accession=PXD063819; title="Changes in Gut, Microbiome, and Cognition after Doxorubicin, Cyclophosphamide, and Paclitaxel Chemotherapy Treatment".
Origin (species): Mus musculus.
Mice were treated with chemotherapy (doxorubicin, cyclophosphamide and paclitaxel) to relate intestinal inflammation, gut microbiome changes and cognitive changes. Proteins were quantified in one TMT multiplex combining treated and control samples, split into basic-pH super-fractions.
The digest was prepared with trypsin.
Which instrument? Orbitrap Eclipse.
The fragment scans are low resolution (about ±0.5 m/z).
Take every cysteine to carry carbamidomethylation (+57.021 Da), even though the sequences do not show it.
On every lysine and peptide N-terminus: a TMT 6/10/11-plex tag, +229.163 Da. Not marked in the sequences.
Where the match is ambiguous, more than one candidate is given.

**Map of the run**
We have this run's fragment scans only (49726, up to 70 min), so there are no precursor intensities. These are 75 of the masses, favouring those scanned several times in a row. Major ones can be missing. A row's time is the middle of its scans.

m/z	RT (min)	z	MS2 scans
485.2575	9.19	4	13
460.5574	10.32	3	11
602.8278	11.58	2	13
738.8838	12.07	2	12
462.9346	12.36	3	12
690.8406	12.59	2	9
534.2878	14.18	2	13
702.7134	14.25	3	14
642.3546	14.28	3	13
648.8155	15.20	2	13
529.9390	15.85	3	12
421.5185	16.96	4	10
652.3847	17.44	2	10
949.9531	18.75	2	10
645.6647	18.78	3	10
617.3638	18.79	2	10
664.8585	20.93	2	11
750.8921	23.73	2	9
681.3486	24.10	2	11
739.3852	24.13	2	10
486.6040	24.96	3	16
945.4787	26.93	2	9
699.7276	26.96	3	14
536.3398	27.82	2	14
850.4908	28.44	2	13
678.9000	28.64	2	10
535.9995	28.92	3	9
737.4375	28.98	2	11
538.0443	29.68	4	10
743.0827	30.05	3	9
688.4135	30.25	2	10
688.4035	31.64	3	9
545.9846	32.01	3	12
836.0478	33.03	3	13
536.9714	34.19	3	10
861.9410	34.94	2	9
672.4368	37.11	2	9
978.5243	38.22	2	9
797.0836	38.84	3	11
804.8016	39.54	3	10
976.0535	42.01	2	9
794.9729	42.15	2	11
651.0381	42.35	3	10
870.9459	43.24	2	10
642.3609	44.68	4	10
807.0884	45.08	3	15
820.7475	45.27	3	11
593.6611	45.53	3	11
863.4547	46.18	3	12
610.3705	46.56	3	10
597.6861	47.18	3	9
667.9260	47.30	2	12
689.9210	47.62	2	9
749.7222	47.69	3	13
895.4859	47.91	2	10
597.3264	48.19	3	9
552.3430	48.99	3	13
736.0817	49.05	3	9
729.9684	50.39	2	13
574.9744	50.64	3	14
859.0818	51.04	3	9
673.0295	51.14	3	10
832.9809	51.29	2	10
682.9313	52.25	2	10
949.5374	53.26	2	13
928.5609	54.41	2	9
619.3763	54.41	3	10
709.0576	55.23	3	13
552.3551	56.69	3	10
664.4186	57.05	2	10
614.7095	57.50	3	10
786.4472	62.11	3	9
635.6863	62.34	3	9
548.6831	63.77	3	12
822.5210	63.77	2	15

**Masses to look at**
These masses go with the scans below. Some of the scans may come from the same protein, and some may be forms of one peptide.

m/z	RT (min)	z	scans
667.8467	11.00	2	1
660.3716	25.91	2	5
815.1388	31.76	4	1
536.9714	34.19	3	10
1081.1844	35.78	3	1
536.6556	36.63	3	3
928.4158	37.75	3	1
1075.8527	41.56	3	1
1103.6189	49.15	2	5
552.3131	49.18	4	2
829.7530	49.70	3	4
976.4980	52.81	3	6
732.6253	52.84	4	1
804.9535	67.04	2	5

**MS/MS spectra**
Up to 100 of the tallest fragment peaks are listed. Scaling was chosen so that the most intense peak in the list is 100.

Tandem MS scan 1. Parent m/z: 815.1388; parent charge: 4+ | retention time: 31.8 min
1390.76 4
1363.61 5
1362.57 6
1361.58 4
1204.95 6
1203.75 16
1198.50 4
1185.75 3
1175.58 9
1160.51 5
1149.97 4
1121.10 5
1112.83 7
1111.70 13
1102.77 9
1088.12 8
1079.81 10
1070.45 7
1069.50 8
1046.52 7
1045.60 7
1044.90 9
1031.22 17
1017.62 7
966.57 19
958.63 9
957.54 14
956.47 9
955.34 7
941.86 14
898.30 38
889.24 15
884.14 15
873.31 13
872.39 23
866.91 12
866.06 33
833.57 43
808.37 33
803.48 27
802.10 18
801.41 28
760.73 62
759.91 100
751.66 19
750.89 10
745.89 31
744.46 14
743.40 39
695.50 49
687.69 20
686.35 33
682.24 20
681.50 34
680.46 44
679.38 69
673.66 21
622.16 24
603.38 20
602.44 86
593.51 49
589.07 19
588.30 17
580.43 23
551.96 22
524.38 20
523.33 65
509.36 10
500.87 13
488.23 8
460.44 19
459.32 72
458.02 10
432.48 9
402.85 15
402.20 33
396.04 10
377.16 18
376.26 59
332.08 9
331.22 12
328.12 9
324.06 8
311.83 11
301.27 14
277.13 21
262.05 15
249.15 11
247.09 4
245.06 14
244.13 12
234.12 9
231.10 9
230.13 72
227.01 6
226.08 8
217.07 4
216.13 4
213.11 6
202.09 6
Peaks accounted for:
331.22: b1
376.26: y1
377.16: y1 M+1
402.20: b3 2+
523.33: y2
524.38: y2 M+1
551.96: b6 2+
602.44: b7 2+
686.35: y3
695.50: b8 2+
743.40: y4
744.46: y4 M+1
759.91: b9 2+
803.48: b3
833.57: b10 2+
872.39: y5
873.31: y5 M+1
898.30: b11 2+
1017.62: a5
1045.60: b5
1069.50: y15-H2O 2+
1185.75: b7-H2O
1203.75: b7
Top hit: TKDQNGTWEM(ox)ESNENFEGYM(ox)K, 99%

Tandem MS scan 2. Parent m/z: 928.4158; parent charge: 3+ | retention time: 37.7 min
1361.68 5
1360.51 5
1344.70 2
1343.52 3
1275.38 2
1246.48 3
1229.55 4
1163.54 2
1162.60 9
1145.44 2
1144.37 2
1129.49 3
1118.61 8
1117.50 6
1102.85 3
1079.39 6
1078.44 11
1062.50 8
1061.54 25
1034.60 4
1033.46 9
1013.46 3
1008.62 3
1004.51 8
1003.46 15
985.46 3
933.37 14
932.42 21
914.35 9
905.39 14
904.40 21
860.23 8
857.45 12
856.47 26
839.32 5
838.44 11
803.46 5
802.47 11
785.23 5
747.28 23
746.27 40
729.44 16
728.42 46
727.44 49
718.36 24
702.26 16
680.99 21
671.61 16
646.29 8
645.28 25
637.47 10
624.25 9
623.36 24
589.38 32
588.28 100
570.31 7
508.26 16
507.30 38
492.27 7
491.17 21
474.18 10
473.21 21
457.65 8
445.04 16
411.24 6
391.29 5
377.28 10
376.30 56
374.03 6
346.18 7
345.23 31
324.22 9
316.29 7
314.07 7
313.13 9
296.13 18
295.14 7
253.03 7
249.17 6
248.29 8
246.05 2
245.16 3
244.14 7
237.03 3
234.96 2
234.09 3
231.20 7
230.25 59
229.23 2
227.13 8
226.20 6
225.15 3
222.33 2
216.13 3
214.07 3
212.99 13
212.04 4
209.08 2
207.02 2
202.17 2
Peaks accounted for:
345.23: b1
376.30: y1
377.28: y1 M+1
473.21: b2
507.30: y2
508.26: y2 M+1
570.31: b3-NH3
680.99: y9 2+
727.44: y4
838.44: y5-H2O
839.32: y5-H2O M+1
856.47: y5
857.45: y5 M+1
914.35: b6-NH3
985.46: y6-H2O
1003.46: y6
1004.51: y6 M+1
1061.54: y15-H2O 2+
1117.50: y7
1229.55: y8-NH3
Top hit: DQNGTWEM(ox)ESNENFEGYMK, 98%

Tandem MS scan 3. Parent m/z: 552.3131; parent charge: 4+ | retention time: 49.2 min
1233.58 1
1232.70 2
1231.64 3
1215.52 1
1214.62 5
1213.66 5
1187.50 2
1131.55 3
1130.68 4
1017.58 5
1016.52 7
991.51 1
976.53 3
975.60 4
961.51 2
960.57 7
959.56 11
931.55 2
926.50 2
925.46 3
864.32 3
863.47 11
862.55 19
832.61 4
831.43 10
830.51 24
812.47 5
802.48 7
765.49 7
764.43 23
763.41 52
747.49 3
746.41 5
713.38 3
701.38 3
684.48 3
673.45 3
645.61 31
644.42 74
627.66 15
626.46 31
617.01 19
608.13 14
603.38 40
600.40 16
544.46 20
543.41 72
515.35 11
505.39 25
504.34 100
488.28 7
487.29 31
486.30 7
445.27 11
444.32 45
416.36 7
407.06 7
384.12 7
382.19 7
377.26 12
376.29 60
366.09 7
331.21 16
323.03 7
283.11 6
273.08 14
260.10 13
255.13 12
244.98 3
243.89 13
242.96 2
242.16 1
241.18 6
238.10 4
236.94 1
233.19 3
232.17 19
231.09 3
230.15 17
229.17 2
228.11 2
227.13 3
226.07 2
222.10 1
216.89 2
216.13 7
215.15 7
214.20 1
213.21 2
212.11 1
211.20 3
Peaks accounted for:
331.21: b1
376.29: y1
377.26: y1 M+1
382.19: y4 2+
416.36: a2
444.32: b2
445.27: b2 M+1
486.30: y2-H2O
487.29: y2-NH3
504.34: y2
505.39: y2 M+1
515.35: a3
543.41: b3
544.46: b3 M+1
603.38: y3
626.46: b4-H2O
627.66: b4-H2O M+1
644.42: b4
645.61: b4 M+1
713.38: b11-H2O 2+
746.41: y4-NH3
763.41: y4
764.43: y4 M+1
812.47: b5-H2O
830.51: b5
831.43: b5 M+1
862.55: y5
863.47: y5 M+1
959.56: b6
960.57: b6 M+1
975.60: y6
976.53: y6 M+1
1016.52: b7
1017.58: b7 M+1
1130.68: b8
1131.55: b8 M+1
1213.66: b9-H2O
1231.64: b9
1232.70: b9 M+1
Top hit: TLVTWEGNTLVCVQK, 99%

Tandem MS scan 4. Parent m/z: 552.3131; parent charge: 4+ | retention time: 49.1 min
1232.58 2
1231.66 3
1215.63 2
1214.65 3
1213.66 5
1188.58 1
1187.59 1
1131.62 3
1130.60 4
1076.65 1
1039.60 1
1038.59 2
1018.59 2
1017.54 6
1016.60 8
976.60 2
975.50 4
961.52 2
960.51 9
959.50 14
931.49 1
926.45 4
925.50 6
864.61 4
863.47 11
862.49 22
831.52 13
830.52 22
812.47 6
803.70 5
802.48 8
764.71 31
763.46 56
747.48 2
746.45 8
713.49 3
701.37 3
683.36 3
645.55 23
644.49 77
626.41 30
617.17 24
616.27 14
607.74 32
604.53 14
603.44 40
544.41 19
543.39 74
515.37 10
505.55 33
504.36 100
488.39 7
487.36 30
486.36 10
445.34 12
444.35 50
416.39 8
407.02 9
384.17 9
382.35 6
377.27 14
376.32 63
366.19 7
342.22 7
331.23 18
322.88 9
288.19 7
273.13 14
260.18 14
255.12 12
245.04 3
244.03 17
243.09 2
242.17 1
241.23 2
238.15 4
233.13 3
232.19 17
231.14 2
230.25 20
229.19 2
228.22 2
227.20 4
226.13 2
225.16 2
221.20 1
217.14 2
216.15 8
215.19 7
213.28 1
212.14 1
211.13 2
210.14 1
Same precursor as scan 3 and at about the same time. Recurring here: that scan's b9, y1, y2, y3, y4, y4 2+, y5 and y6.
Peaks accounted for:
322.88: b4 2+
331.23: b1
376.32: y1
377.27: y1 M+1
382.35: y4 2+
416.39: a2
444.35: b2
445.34: b2 M+1
486.36: y2-H2O
487.36: y2-NH3
504.36: y2
505.55: y2 M+1
515.37: a3
543.39: b3
544.41: b3 M+1
603.44: y3
604.53: y3 M+1
616.27: b9 2+
626.41: b4-H2O
644.49: b4
645.55: b4 M+1
713.49: b11-H2O 2+
746.45: y4-NH3
747.48: y4-NH3 M+1
763.46: y4
812.47: b5-H2O
830.52: b5
831.52: b5 M+1
862.49: y5
863.47: y5 M+1
959.50: b6
960.51: b6 M+1
975.50: y6
976.60: y6 M+1
1016.60: b7
1017.54: b7 M+1
1076.65: y7
1130.60: b8
1131.62: b8 M+1
1213.66: b9-H2O
1231.66: b9
1232.58: b9 M+1
Top hit: TLVTWEGNTLVCVQK, 99%

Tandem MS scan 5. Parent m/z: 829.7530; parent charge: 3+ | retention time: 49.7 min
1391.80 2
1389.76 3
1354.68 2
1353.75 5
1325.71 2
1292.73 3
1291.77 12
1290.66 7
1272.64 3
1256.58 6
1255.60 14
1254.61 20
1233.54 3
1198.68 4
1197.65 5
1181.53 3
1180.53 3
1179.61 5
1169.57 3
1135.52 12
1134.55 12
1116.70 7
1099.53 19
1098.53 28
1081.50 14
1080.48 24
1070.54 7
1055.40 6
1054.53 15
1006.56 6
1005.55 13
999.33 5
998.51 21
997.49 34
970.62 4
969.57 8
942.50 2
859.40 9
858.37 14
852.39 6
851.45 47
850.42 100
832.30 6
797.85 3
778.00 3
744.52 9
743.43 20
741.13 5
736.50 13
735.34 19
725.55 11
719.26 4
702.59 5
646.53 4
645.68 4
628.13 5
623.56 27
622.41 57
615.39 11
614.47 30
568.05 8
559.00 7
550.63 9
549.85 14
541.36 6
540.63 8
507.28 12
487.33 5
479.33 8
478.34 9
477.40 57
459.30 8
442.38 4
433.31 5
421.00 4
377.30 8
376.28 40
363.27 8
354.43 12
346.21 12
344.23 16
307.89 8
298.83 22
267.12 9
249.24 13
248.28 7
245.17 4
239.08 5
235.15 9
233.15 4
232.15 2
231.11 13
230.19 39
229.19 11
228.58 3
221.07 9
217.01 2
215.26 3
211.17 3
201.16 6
Peaks accounted for:
344.23: b1
376.28: y1
377.30: y1 M+1
459.30: y2-H2O
477.40: y2
478.34: y2 M+1
507.28: b2
549.85: b7 2+
568.05: y7 2+
614.47: y3
615.39: y3 M+1
622.41: b3
623.56: b3 M+1
735.34: b4
743.43: y4
744.52: y4 M+1
850.42: b5
851.45: b5 M+1
858.37: y5
859.40: y5 M+1
997.49: b6
998.51: b6 M+1
1005.55: y6
1006.56: y6 M+1
1070.54: a7
1080.48: b7-H2O
1098.53: b7
1099.53: b7 M+1
1134.55: y7
1179.61: b8-H2O
1197.65: b8
1198.68: b8 M+1
1233.54: y8
1254.61: b9
1255.60: b9 M+1
1272.64: y9-H2O
1290.66: y9
1353.75: b10
1354.68: b10 M+1
1389.76: y10
Top hit: NYDLDFTVGVEFDEHTK, 99%

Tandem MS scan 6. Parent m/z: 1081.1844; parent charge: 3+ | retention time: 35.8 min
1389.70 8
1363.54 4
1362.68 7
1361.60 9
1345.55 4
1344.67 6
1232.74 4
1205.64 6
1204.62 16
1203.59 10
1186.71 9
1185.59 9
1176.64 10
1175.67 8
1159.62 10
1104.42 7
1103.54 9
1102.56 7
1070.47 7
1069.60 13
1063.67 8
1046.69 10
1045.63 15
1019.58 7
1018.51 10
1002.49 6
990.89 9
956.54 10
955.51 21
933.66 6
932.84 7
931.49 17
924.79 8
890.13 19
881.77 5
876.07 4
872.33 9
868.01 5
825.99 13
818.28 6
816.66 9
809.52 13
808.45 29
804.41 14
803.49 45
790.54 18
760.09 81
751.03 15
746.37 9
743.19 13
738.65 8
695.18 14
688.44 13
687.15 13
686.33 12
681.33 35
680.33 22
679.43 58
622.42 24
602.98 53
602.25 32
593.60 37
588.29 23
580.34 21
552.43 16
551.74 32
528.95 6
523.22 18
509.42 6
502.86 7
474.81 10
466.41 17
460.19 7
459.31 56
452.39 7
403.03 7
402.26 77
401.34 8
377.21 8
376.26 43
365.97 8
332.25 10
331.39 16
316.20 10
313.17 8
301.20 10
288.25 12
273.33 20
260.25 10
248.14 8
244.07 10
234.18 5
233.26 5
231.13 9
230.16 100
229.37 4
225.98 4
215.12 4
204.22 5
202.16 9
Relative to scan 1, this peptide measures about 15.99 Da lighter. Shared peaks include scan 1's b7, b7 2+, b9 2+, y1, y2, y3, y4 and y5. Moved by the same mass, divided by the ion's charge: that scan's b11 2+ to 890.13.
Peaks accounted for:
376.26: y1
377.21: y1 M+1
402.26: b3 2+
466.41: b4 2+
523.22: y2
551.74: b6 2+
602.25: b7 2+
686.33: y3
688.44: b2
743.19: y4
760.09: b9 2+
803.49: b3
804.41: b3 M+1
872.33: y5
890.13: b11 2+
931.49: b4
990.89: b13 2+
1002.49: y6-NH3
1045.63: b5
1046.69: b5 M+1
1102.56: b6
1175.67: a7
1176.64: b16-H2O 2+
1185.59: b16 2+ or b7-H2O
1186.71: b7-NH3
1203.59: b7
1389.70: b8
Top hit: TKDQNGTWEMESNENFEGYM(ox)K, 99%

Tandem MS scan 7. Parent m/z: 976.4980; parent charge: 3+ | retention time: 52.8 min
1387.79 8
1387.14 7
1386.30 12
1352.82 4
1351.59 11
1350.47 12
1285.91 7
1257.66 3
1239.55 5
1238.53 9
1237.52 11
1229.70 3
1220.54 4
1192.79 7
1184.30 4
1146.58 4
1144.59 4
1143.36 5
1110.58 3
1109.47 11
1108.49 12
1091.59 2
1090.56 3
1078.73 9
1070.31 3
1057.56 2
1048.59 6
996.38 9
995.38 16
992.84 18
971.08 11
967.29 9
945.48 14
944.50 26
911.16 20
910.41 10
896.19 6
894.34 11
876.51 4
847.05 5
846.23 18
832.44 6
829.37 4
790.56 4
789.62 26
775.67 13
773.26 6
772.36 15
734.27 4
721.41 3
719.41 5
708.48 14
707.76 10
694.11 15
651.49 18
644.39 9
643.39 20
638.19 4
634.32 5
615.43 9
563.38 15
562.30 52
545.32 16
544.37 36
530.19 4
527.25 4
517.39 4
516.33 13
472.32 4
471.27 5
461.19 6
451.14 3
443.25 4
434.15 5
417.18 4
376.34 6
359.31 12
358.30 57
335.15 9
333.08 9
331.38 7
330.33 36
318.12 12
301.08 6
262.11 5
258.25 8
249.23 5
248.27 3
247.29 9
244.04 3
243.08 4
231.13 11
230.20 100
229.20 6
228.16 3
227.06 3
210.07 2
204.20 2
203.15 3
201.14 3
Peaks accounted for:
318.12: y2-NH3
330.33: a1
335.15: y2
358.30: b1
359.31: b1 M+1
417.18: y3-NH3
434.15: y3
516.33: a2
527.25: b2-NH3
544.37: b2
545.32: b2 M+1
562.30: y4
563.38: y4 M+1
615.43: a3
643.39: b3
644.39: b3 M+1
651.49: b7 2+
734.27: y6
772.36: b4
773.26: b4 M+1
789.62: b9 2+
829.37: b5
846.23: b10 2+
894.34: y7
910.41: b11 2+
944.50: b6
945.48: b6 M+1
967.29: b12 2+
992.84: y14 2+
995.38: y8
996.38: y8 M+1
1078.73: y16 2+
1090.56: y9-H2O
1108.49: y9
1192.79: y18 2+
1220.54: y10-NH3
1237.52: y10
1238.53: y10 M+1
Top hit: QWVEGDKLYLELTCGDQVCR, 99%

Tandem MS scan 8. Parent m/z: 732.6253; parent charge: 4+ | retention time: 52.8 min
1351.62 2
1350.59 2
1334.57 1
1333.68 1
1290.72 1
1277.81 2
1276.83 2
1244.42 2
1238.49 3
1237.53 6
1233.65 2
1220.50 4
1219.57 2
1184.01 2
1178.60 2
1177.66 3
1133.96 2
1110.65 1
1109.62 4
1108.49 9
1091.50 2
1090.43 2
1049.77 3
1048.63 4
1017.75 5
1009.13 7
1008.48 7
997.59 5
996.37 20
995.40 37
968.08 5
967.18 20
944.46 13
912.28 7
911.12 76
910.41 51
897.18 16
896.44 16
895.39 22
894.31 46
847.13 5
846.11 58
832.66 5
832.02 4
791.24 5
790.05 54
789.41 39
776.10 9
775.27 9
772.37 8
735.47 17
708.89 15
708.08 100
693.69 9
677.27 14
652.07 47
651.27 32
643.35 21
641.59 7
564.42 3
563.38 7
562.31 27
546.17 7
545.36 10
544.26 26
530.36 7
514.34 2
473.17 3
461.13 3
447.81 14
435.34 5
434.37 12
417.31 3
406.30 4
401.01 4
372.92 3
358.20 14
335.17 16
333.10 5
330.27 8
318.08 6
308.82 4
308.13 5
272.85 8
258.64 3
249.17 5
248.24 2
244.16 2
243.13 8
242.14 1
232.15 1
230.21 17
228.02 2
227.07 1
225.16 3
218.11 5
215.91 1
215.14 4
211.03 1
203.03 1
Same neutral mass as scan 7, in a different charge state and at about the same time. Recurring here: that scan's b12 2+, y2, y3, y4, y7, y8, y9 and y10.
Peaks accounted for:
318.08: y2-NH3
335.17: y2
358.20: b1
434.37: y3
435.34: y3 M+1
447.81: y7 2+
544.26: b2
545.36: b2 M+1
562.31: y4
563.38: y4 M+1
643.35: b3
651.27: b7 2+
677.27: y5
708.08: b8 2+
772.37: b4
789.41: b9 2+
846.11: b10 2+
894.31: y7
895.39: y7 M+1
910.41: b11 2+
944.46: b6
967.18: b12 2+
995.40: y8
996.37: y8 M+1
1017.75: b13 2+
1090.43: y9-H2O
1091.50: y9-H2O M+1
1108.49: y9
1109.62: y9 M+1
1220.50: y10-NH3
1237.53: y10
1238.49: y10 M+1
1350.59: y11
1351.62: y11 M+1
Top hit: QWVEGDKLYLELTCGDQVCR, 99%

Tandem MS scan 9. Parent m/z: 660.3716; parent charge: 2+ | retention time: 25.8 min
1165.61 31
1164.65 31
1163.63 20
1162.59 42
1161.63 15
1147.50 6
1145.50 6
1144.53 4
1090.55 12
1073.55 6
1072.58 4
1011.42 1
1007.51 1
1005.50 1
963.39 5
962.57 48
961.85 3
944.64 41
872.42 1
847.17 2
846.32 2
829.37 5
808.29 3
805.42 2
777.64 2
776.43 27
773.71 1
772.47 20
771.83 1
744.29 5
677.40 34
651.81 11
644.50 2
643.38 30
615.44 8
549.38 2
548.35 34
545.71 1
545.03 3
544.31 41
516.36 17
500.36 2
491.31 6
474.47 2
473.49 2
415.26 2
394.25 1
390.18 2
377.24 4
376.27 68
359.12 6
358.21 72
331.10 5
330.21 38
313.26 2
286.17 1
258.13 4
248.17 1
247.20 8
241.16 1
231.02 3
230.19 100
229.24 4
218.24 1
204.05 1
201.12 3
Relative to scan 8, the neutral mass is about 1607.74 Da lighter. Shared peaks include that scan's b1, b2, b3 and b4.
Peaks accounted for:
330.21: a1
358.21: b1
359.12: b1 M+1
376.27: y1
377.24: y1 M+1
491.31: y2
516.36: a2
544.31: b2
548.35: y3
549.38: y3 M+1
615.44: a3
643.38: b3
644.50: b3 M+1
677.40: y4
772.47: b4
776.43: y5
829.37: b5
962.57: y6
963.39: y6 M+1
Top hit: QWVEGDK, 99%

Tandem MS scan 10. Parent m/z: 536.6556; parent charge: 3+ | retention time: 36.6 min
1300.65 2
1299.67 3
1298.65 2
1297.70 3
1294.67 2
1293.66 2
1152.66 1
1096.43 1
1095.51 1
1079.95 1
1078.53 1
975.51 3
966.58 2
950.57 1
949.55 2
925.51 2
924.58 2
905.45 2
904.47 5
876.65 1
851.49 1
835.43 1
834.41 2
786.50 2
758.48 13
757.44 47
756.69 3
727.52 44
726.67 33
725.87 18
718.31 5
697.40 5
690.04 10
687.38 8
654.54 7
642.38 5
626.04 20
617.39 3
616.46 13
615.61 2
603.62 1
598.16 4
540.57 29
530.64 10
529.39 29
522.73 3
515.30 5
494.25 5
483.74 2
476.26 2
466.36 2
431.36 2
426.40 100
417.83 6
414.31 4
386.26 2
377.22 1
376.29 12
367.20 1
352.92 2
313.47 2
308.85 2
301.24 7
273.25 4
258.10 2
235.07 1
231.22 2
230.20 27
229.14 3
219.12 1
Peaks accounted for:
273.25: a1
301.24: b1
352.92: y4 2+
376.29: y1
377.22: y1 M+1
414.31: b2
426.40: y5 2+
515.30: y2-NH3
529.39: b3
540.57: y7 2+
616.46: y3-NH3
617.39: y3-NH3 M+1
642.38: b4
654.54: y9 2+
687.38: y4-NH3
757.44: b5
758.48: b5 M+1
904.47: b6
905.45: b6 M+1
949.55: y6-NH3
950.57: y6-NH3 M+1
966.58: y6
975.51: b7
Top hit: ALDIDFATRK, 99%

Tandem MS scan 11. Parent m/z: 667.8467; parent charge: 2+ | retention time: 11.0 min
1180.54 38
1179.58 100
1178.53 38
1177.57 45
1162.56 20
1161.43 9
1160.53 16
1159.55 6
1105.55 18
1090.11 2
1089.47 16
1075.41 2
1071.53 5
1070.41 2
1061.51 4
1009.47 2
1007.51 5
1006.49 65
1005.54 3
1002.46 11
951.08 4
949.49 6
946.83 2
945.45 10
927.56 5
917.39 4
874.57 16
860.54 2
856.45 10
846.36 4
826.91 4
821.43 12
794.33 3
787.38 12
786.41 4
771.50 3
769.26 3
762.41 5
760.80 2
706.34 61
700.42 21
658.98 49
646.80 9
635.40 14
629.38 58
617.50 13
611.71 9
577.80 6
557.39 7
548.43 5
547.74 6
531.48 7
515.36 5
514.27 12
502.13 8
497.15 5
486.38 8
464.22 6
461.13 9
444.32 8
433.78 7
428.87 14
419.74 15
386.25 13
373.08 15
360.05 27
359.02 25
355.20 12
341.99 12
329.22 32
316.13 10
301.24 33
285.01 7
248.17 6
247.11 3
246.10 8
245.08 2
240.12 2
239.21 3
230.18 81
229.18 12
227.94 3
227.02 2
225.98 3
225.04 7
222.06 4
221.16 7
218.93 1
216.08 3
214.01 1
Peaks accounted for:
229.18: y2-NH3
246.10: y2
301.24: a1
316.13: y3-NH3
329.22: b1
386.25: b2
444.32: y5-NH3
461.13: y5
486.38: a3
514.27: b3
515.36: b3 M+1
548.43: y6
629.38: b4
635.40: y7
658.98: prec-H2O 2+
700.42: b5
706.34: y8
787.38: b6
821.43: y9
856.45: b7-H2O
874.57: b7
927.56: b8-H2O
945.45: b8
949.49: y10
1002.46: b9
1006.49: y11
1007.51: y11 M+1
1061.51: a10
1071.53: b10-H2O
1089.47: b10
1160.53: b11
1161.43: b11 M+1
Top hit: VGQDASSAGSAR, 99%

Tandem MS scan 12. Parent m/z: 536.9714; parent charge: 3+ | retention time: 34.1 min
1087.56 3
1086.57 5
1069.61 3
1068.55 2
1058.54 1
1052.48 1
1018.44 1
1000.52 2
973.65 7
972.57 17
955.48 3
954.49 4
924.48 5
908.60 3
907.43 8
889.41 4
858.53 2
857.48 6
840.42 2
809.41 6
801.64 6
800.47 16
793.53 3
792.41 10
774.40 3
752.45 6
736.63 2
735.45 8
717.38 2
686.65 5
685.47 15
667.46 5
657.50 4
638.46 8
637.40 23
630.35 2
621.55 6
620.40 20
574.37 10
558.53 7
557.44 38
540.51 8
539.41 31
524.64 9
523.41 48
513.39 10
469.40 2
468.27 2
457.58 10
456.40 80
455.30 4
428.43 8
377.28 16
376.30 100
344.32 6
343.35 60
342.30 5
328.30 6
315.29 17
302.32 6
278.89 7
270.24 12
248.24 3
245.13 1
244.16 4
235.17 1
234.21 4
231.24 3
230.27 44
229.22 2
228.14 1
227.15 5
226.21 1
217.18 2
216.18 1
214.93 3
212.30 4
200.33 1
Peaks accounted for:
315.29: a1
343.35: b1
376.30: y1
377.28: y1 M+1
428.43: a2
456.40: b2
457.58: b2 M+1
523.41: y2
539.41: b3-H2O
540.51: b3-H2O M+1
557.44: b3
558.53: b3 M+1
620.40: y3-NH3
621.55: y3-NH3 M+1
637.40: y3
638.46: y3 M+1
657.50: a4
667.46: b4-H2O
685.47: b4
686.65: b4 M+1
735.45: y4-NH3
736.63: y4-NH3 M+1
752.45: y4
792.41: y5-NH3
793.53: y5-NH3 M+1
800.47: b5
801.64: b5 M+1
809.41: y5
857.48: b6
858.53: b6 M+1
907.43: y6-NH3
908.60: y6-NH3 M+1
924.48: y6
972.57: b7
973.65: b7 M+1
1069.61: b8-NH3
1086.57: b8
1087.56: b8 M+1
Top hit: IITQDGDNFK, 99%

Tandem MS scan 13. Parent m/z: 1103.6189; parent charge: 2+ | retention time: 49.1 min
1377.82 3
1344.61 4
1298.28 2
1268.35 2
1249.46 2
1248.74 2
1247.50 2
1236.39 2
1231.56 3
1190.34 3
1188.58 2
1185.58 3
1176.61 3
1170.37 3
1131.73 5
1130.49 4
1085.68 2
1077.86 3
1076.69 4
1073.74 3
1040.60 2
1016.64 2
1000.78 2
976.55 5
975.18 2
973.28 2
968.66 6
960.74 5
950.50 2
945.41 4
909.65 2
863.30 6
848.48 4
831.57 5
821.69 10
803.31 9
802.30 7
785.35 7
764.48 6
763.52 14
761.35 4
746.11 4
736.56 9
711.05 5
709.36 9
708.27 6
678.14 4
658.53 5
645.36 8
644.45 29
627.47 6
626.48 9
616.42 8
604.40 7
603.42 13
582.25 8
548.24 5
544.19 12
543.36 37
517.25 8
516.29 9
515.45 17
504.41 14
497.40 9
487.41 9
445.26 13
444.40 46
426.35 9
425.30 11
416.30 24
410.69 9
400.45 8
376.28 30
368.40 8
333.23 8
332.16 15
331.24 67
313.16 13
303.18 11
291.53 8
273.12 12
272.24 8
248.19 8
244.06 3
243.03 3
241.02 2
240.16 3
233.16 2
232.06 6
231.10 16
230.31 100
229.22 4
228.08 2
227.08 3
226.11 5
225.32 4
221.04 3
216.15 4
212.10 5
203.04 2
Same neutral mass as scan 3, at another charge and at about the same time. Recurring here: scan 3's b2, b3, b4, b7, y1, y2, y3 and y4.
Peaks accounted for:
303.18: a1
331.24: b1
376.28: y1
416.30: a2
444.40: b2
445.26: b2 M+1
487.41: y2-NH3
504.41: y2
515.45: a3
543.36: b3
544.19: b3 M+1
603.42: y3
616.42: a4
626.48: b4-H2O
644.45: b4
645.36: b4 M+1
763.52: y4
764.48: y4 M+1
1016.64: b7
1076.69: y7
1077.86: y7 M+1
Top hit: TLVTWEGNTLVCVQK, 99%

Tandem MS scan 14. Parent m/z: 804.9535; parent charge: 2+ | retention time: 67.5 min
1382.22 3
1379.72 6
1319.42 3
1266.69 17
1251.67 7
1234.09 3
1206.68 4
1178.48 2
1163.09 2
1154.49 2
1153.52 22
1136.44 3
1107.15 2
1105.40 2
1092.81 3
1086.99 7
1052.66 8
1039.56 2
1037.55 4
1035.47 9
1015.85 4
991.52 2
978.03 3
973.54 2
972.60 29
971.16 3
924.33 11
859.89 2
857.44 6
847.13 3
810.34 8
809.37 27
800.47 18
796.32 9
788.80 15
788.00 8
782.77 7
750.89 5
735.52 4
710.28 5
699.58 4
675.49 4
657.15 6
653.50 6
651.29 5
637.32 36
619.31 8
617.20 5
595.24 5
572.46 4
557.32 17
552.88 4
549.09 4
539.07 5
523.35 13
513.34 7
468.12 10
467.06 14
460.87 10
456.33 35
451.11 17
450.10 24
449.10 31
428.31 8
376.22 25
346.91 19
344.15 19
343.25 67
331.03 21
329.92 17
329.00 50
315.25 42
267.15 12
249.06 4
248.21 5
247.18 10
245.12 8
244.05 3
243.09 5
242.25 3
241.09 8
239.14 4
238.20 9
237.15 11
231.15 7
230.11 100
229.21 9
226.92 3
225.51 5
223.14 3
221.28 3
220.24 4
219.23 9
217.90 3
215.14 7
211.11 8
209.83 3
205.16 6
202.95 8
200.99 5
The same neutral mass as scan 12, in a different charge state, but 33 min later. Shared peaks include scan 12's b5, b6, b7, y1, y2, y3, y5 and y6.
Peaks accounted for:
315.25: a1
343.25: b1
376.22: y1
428.31: a2
456.33: b2
523.35: y2
557.32: b3
619.31: y3-H2O
637.32: y3
800.47: b5
809.37: y5
810.34: y5 M+1
857.44: b6
924.33: y6
972.60: b7
973.54: b7 M+1
1035.47: y7-NH3
1153.52: y8
1154.49: y8 M+1
1266.69: y9
Top hit: IITQDGDNFK, 99%

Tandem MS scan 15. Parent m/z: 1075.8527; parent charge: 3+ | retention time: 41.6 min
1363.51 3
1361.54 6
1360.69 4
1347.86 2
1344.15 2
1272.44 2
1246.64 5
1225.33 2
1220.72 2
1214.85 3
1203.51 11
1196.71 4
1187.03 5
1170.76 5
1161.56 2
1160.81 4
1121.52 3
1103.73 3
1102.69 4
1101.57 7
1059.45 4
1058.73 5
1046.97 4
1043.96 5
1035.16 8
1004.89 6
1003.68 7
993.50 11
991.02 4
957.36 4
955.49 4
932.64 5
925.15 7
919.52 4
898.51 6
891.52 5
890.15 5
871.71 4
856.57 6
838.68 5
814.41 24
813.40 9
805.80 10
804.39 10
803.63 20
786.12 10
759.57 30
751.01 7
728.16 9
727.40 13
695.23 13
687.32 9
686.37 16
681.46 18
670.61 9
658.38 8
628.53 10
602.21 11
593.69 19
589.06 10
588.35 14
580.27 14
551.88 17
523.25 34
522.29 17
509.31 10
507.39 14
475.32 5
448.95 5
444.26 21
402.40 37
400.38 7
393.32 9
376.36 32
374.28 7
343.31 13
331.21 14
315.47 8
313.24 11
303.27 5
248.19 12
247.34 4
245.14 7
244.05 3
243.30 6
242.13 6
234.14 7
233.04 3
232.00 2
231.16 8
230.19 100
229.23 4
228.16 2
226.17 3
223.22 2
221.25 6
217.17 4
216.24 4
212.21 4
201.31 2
Against scan 6, this peptide measures about 16.00 Da lighter. Shared peaks include that scan's b3, b3 2+, b6 2+, b11 2+ and y1. Moved by the same mass: that scan's y2 to 507.39, y4 to 727.40, y5 to 856.57.
Peaks accounted for:
303.27: a1
331.21: b1
376.36: y1
402.40: b3 2+
507.39: y2
523.25: b5 2+
551.88: b6 2+
670.61: y3 or b2-H2O
727.40: y4
803.63: b3
856.57: y5
890.15: b11 2+
1246.64: y8
1360.69: y9
Top hit: TKDQNGTWEMESNENFEGYMK, 99%

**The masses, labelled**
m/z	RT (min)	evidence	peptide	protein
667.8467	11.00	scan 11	VGQDASSAGSAR	Efnb2
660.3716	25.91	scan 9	QWVEGDK	Rbp2
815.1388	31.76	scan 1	TKDQNGTWEM(ox)ESNENFEGYM(ox)K	Rbp2
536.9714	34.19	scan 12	IITQDGDNFK	Rbp2
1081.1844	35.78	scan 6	TKDQNGTWEMESNENFEGYM(ox)K	Rbp2
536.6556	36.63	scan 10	ALDIDFATRK	Rbp2
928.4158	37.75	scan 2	DQNGTWEM(ox)ESNENFEGYMK	Rbp2
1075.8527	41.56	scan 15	TKDQNGTWEMESNENFEGYMK	Rbp2
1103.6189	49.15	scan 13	TLVTWEGNTLVCVQK	Rbp2
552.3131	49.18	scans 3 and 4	TLVTWEGNTLVCVQK	Rbp2
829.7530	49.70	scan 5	NYDLDFTVGVEFDEHTK	Rbp2
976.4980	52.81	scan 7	QWVEGDKLYLELTCGDQVCR	Rbp2
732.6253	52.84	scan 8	QWVEGDKLYLELTCGDQVCR	Rbp2
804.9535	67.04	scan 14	IITQDGDNFK	Rbp2

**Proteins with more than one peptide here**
- Scans 1, 2, 3, 4, 5, 6, 7, 8, 9, 10, 12, 13, 14 and 15: 8 peptides of Retinol-binding protein 2 (Rbp2, Q08652). These scans cover residues 2-32, 42-51, 60-76, 85-99 and 109-128 of its 134 residues.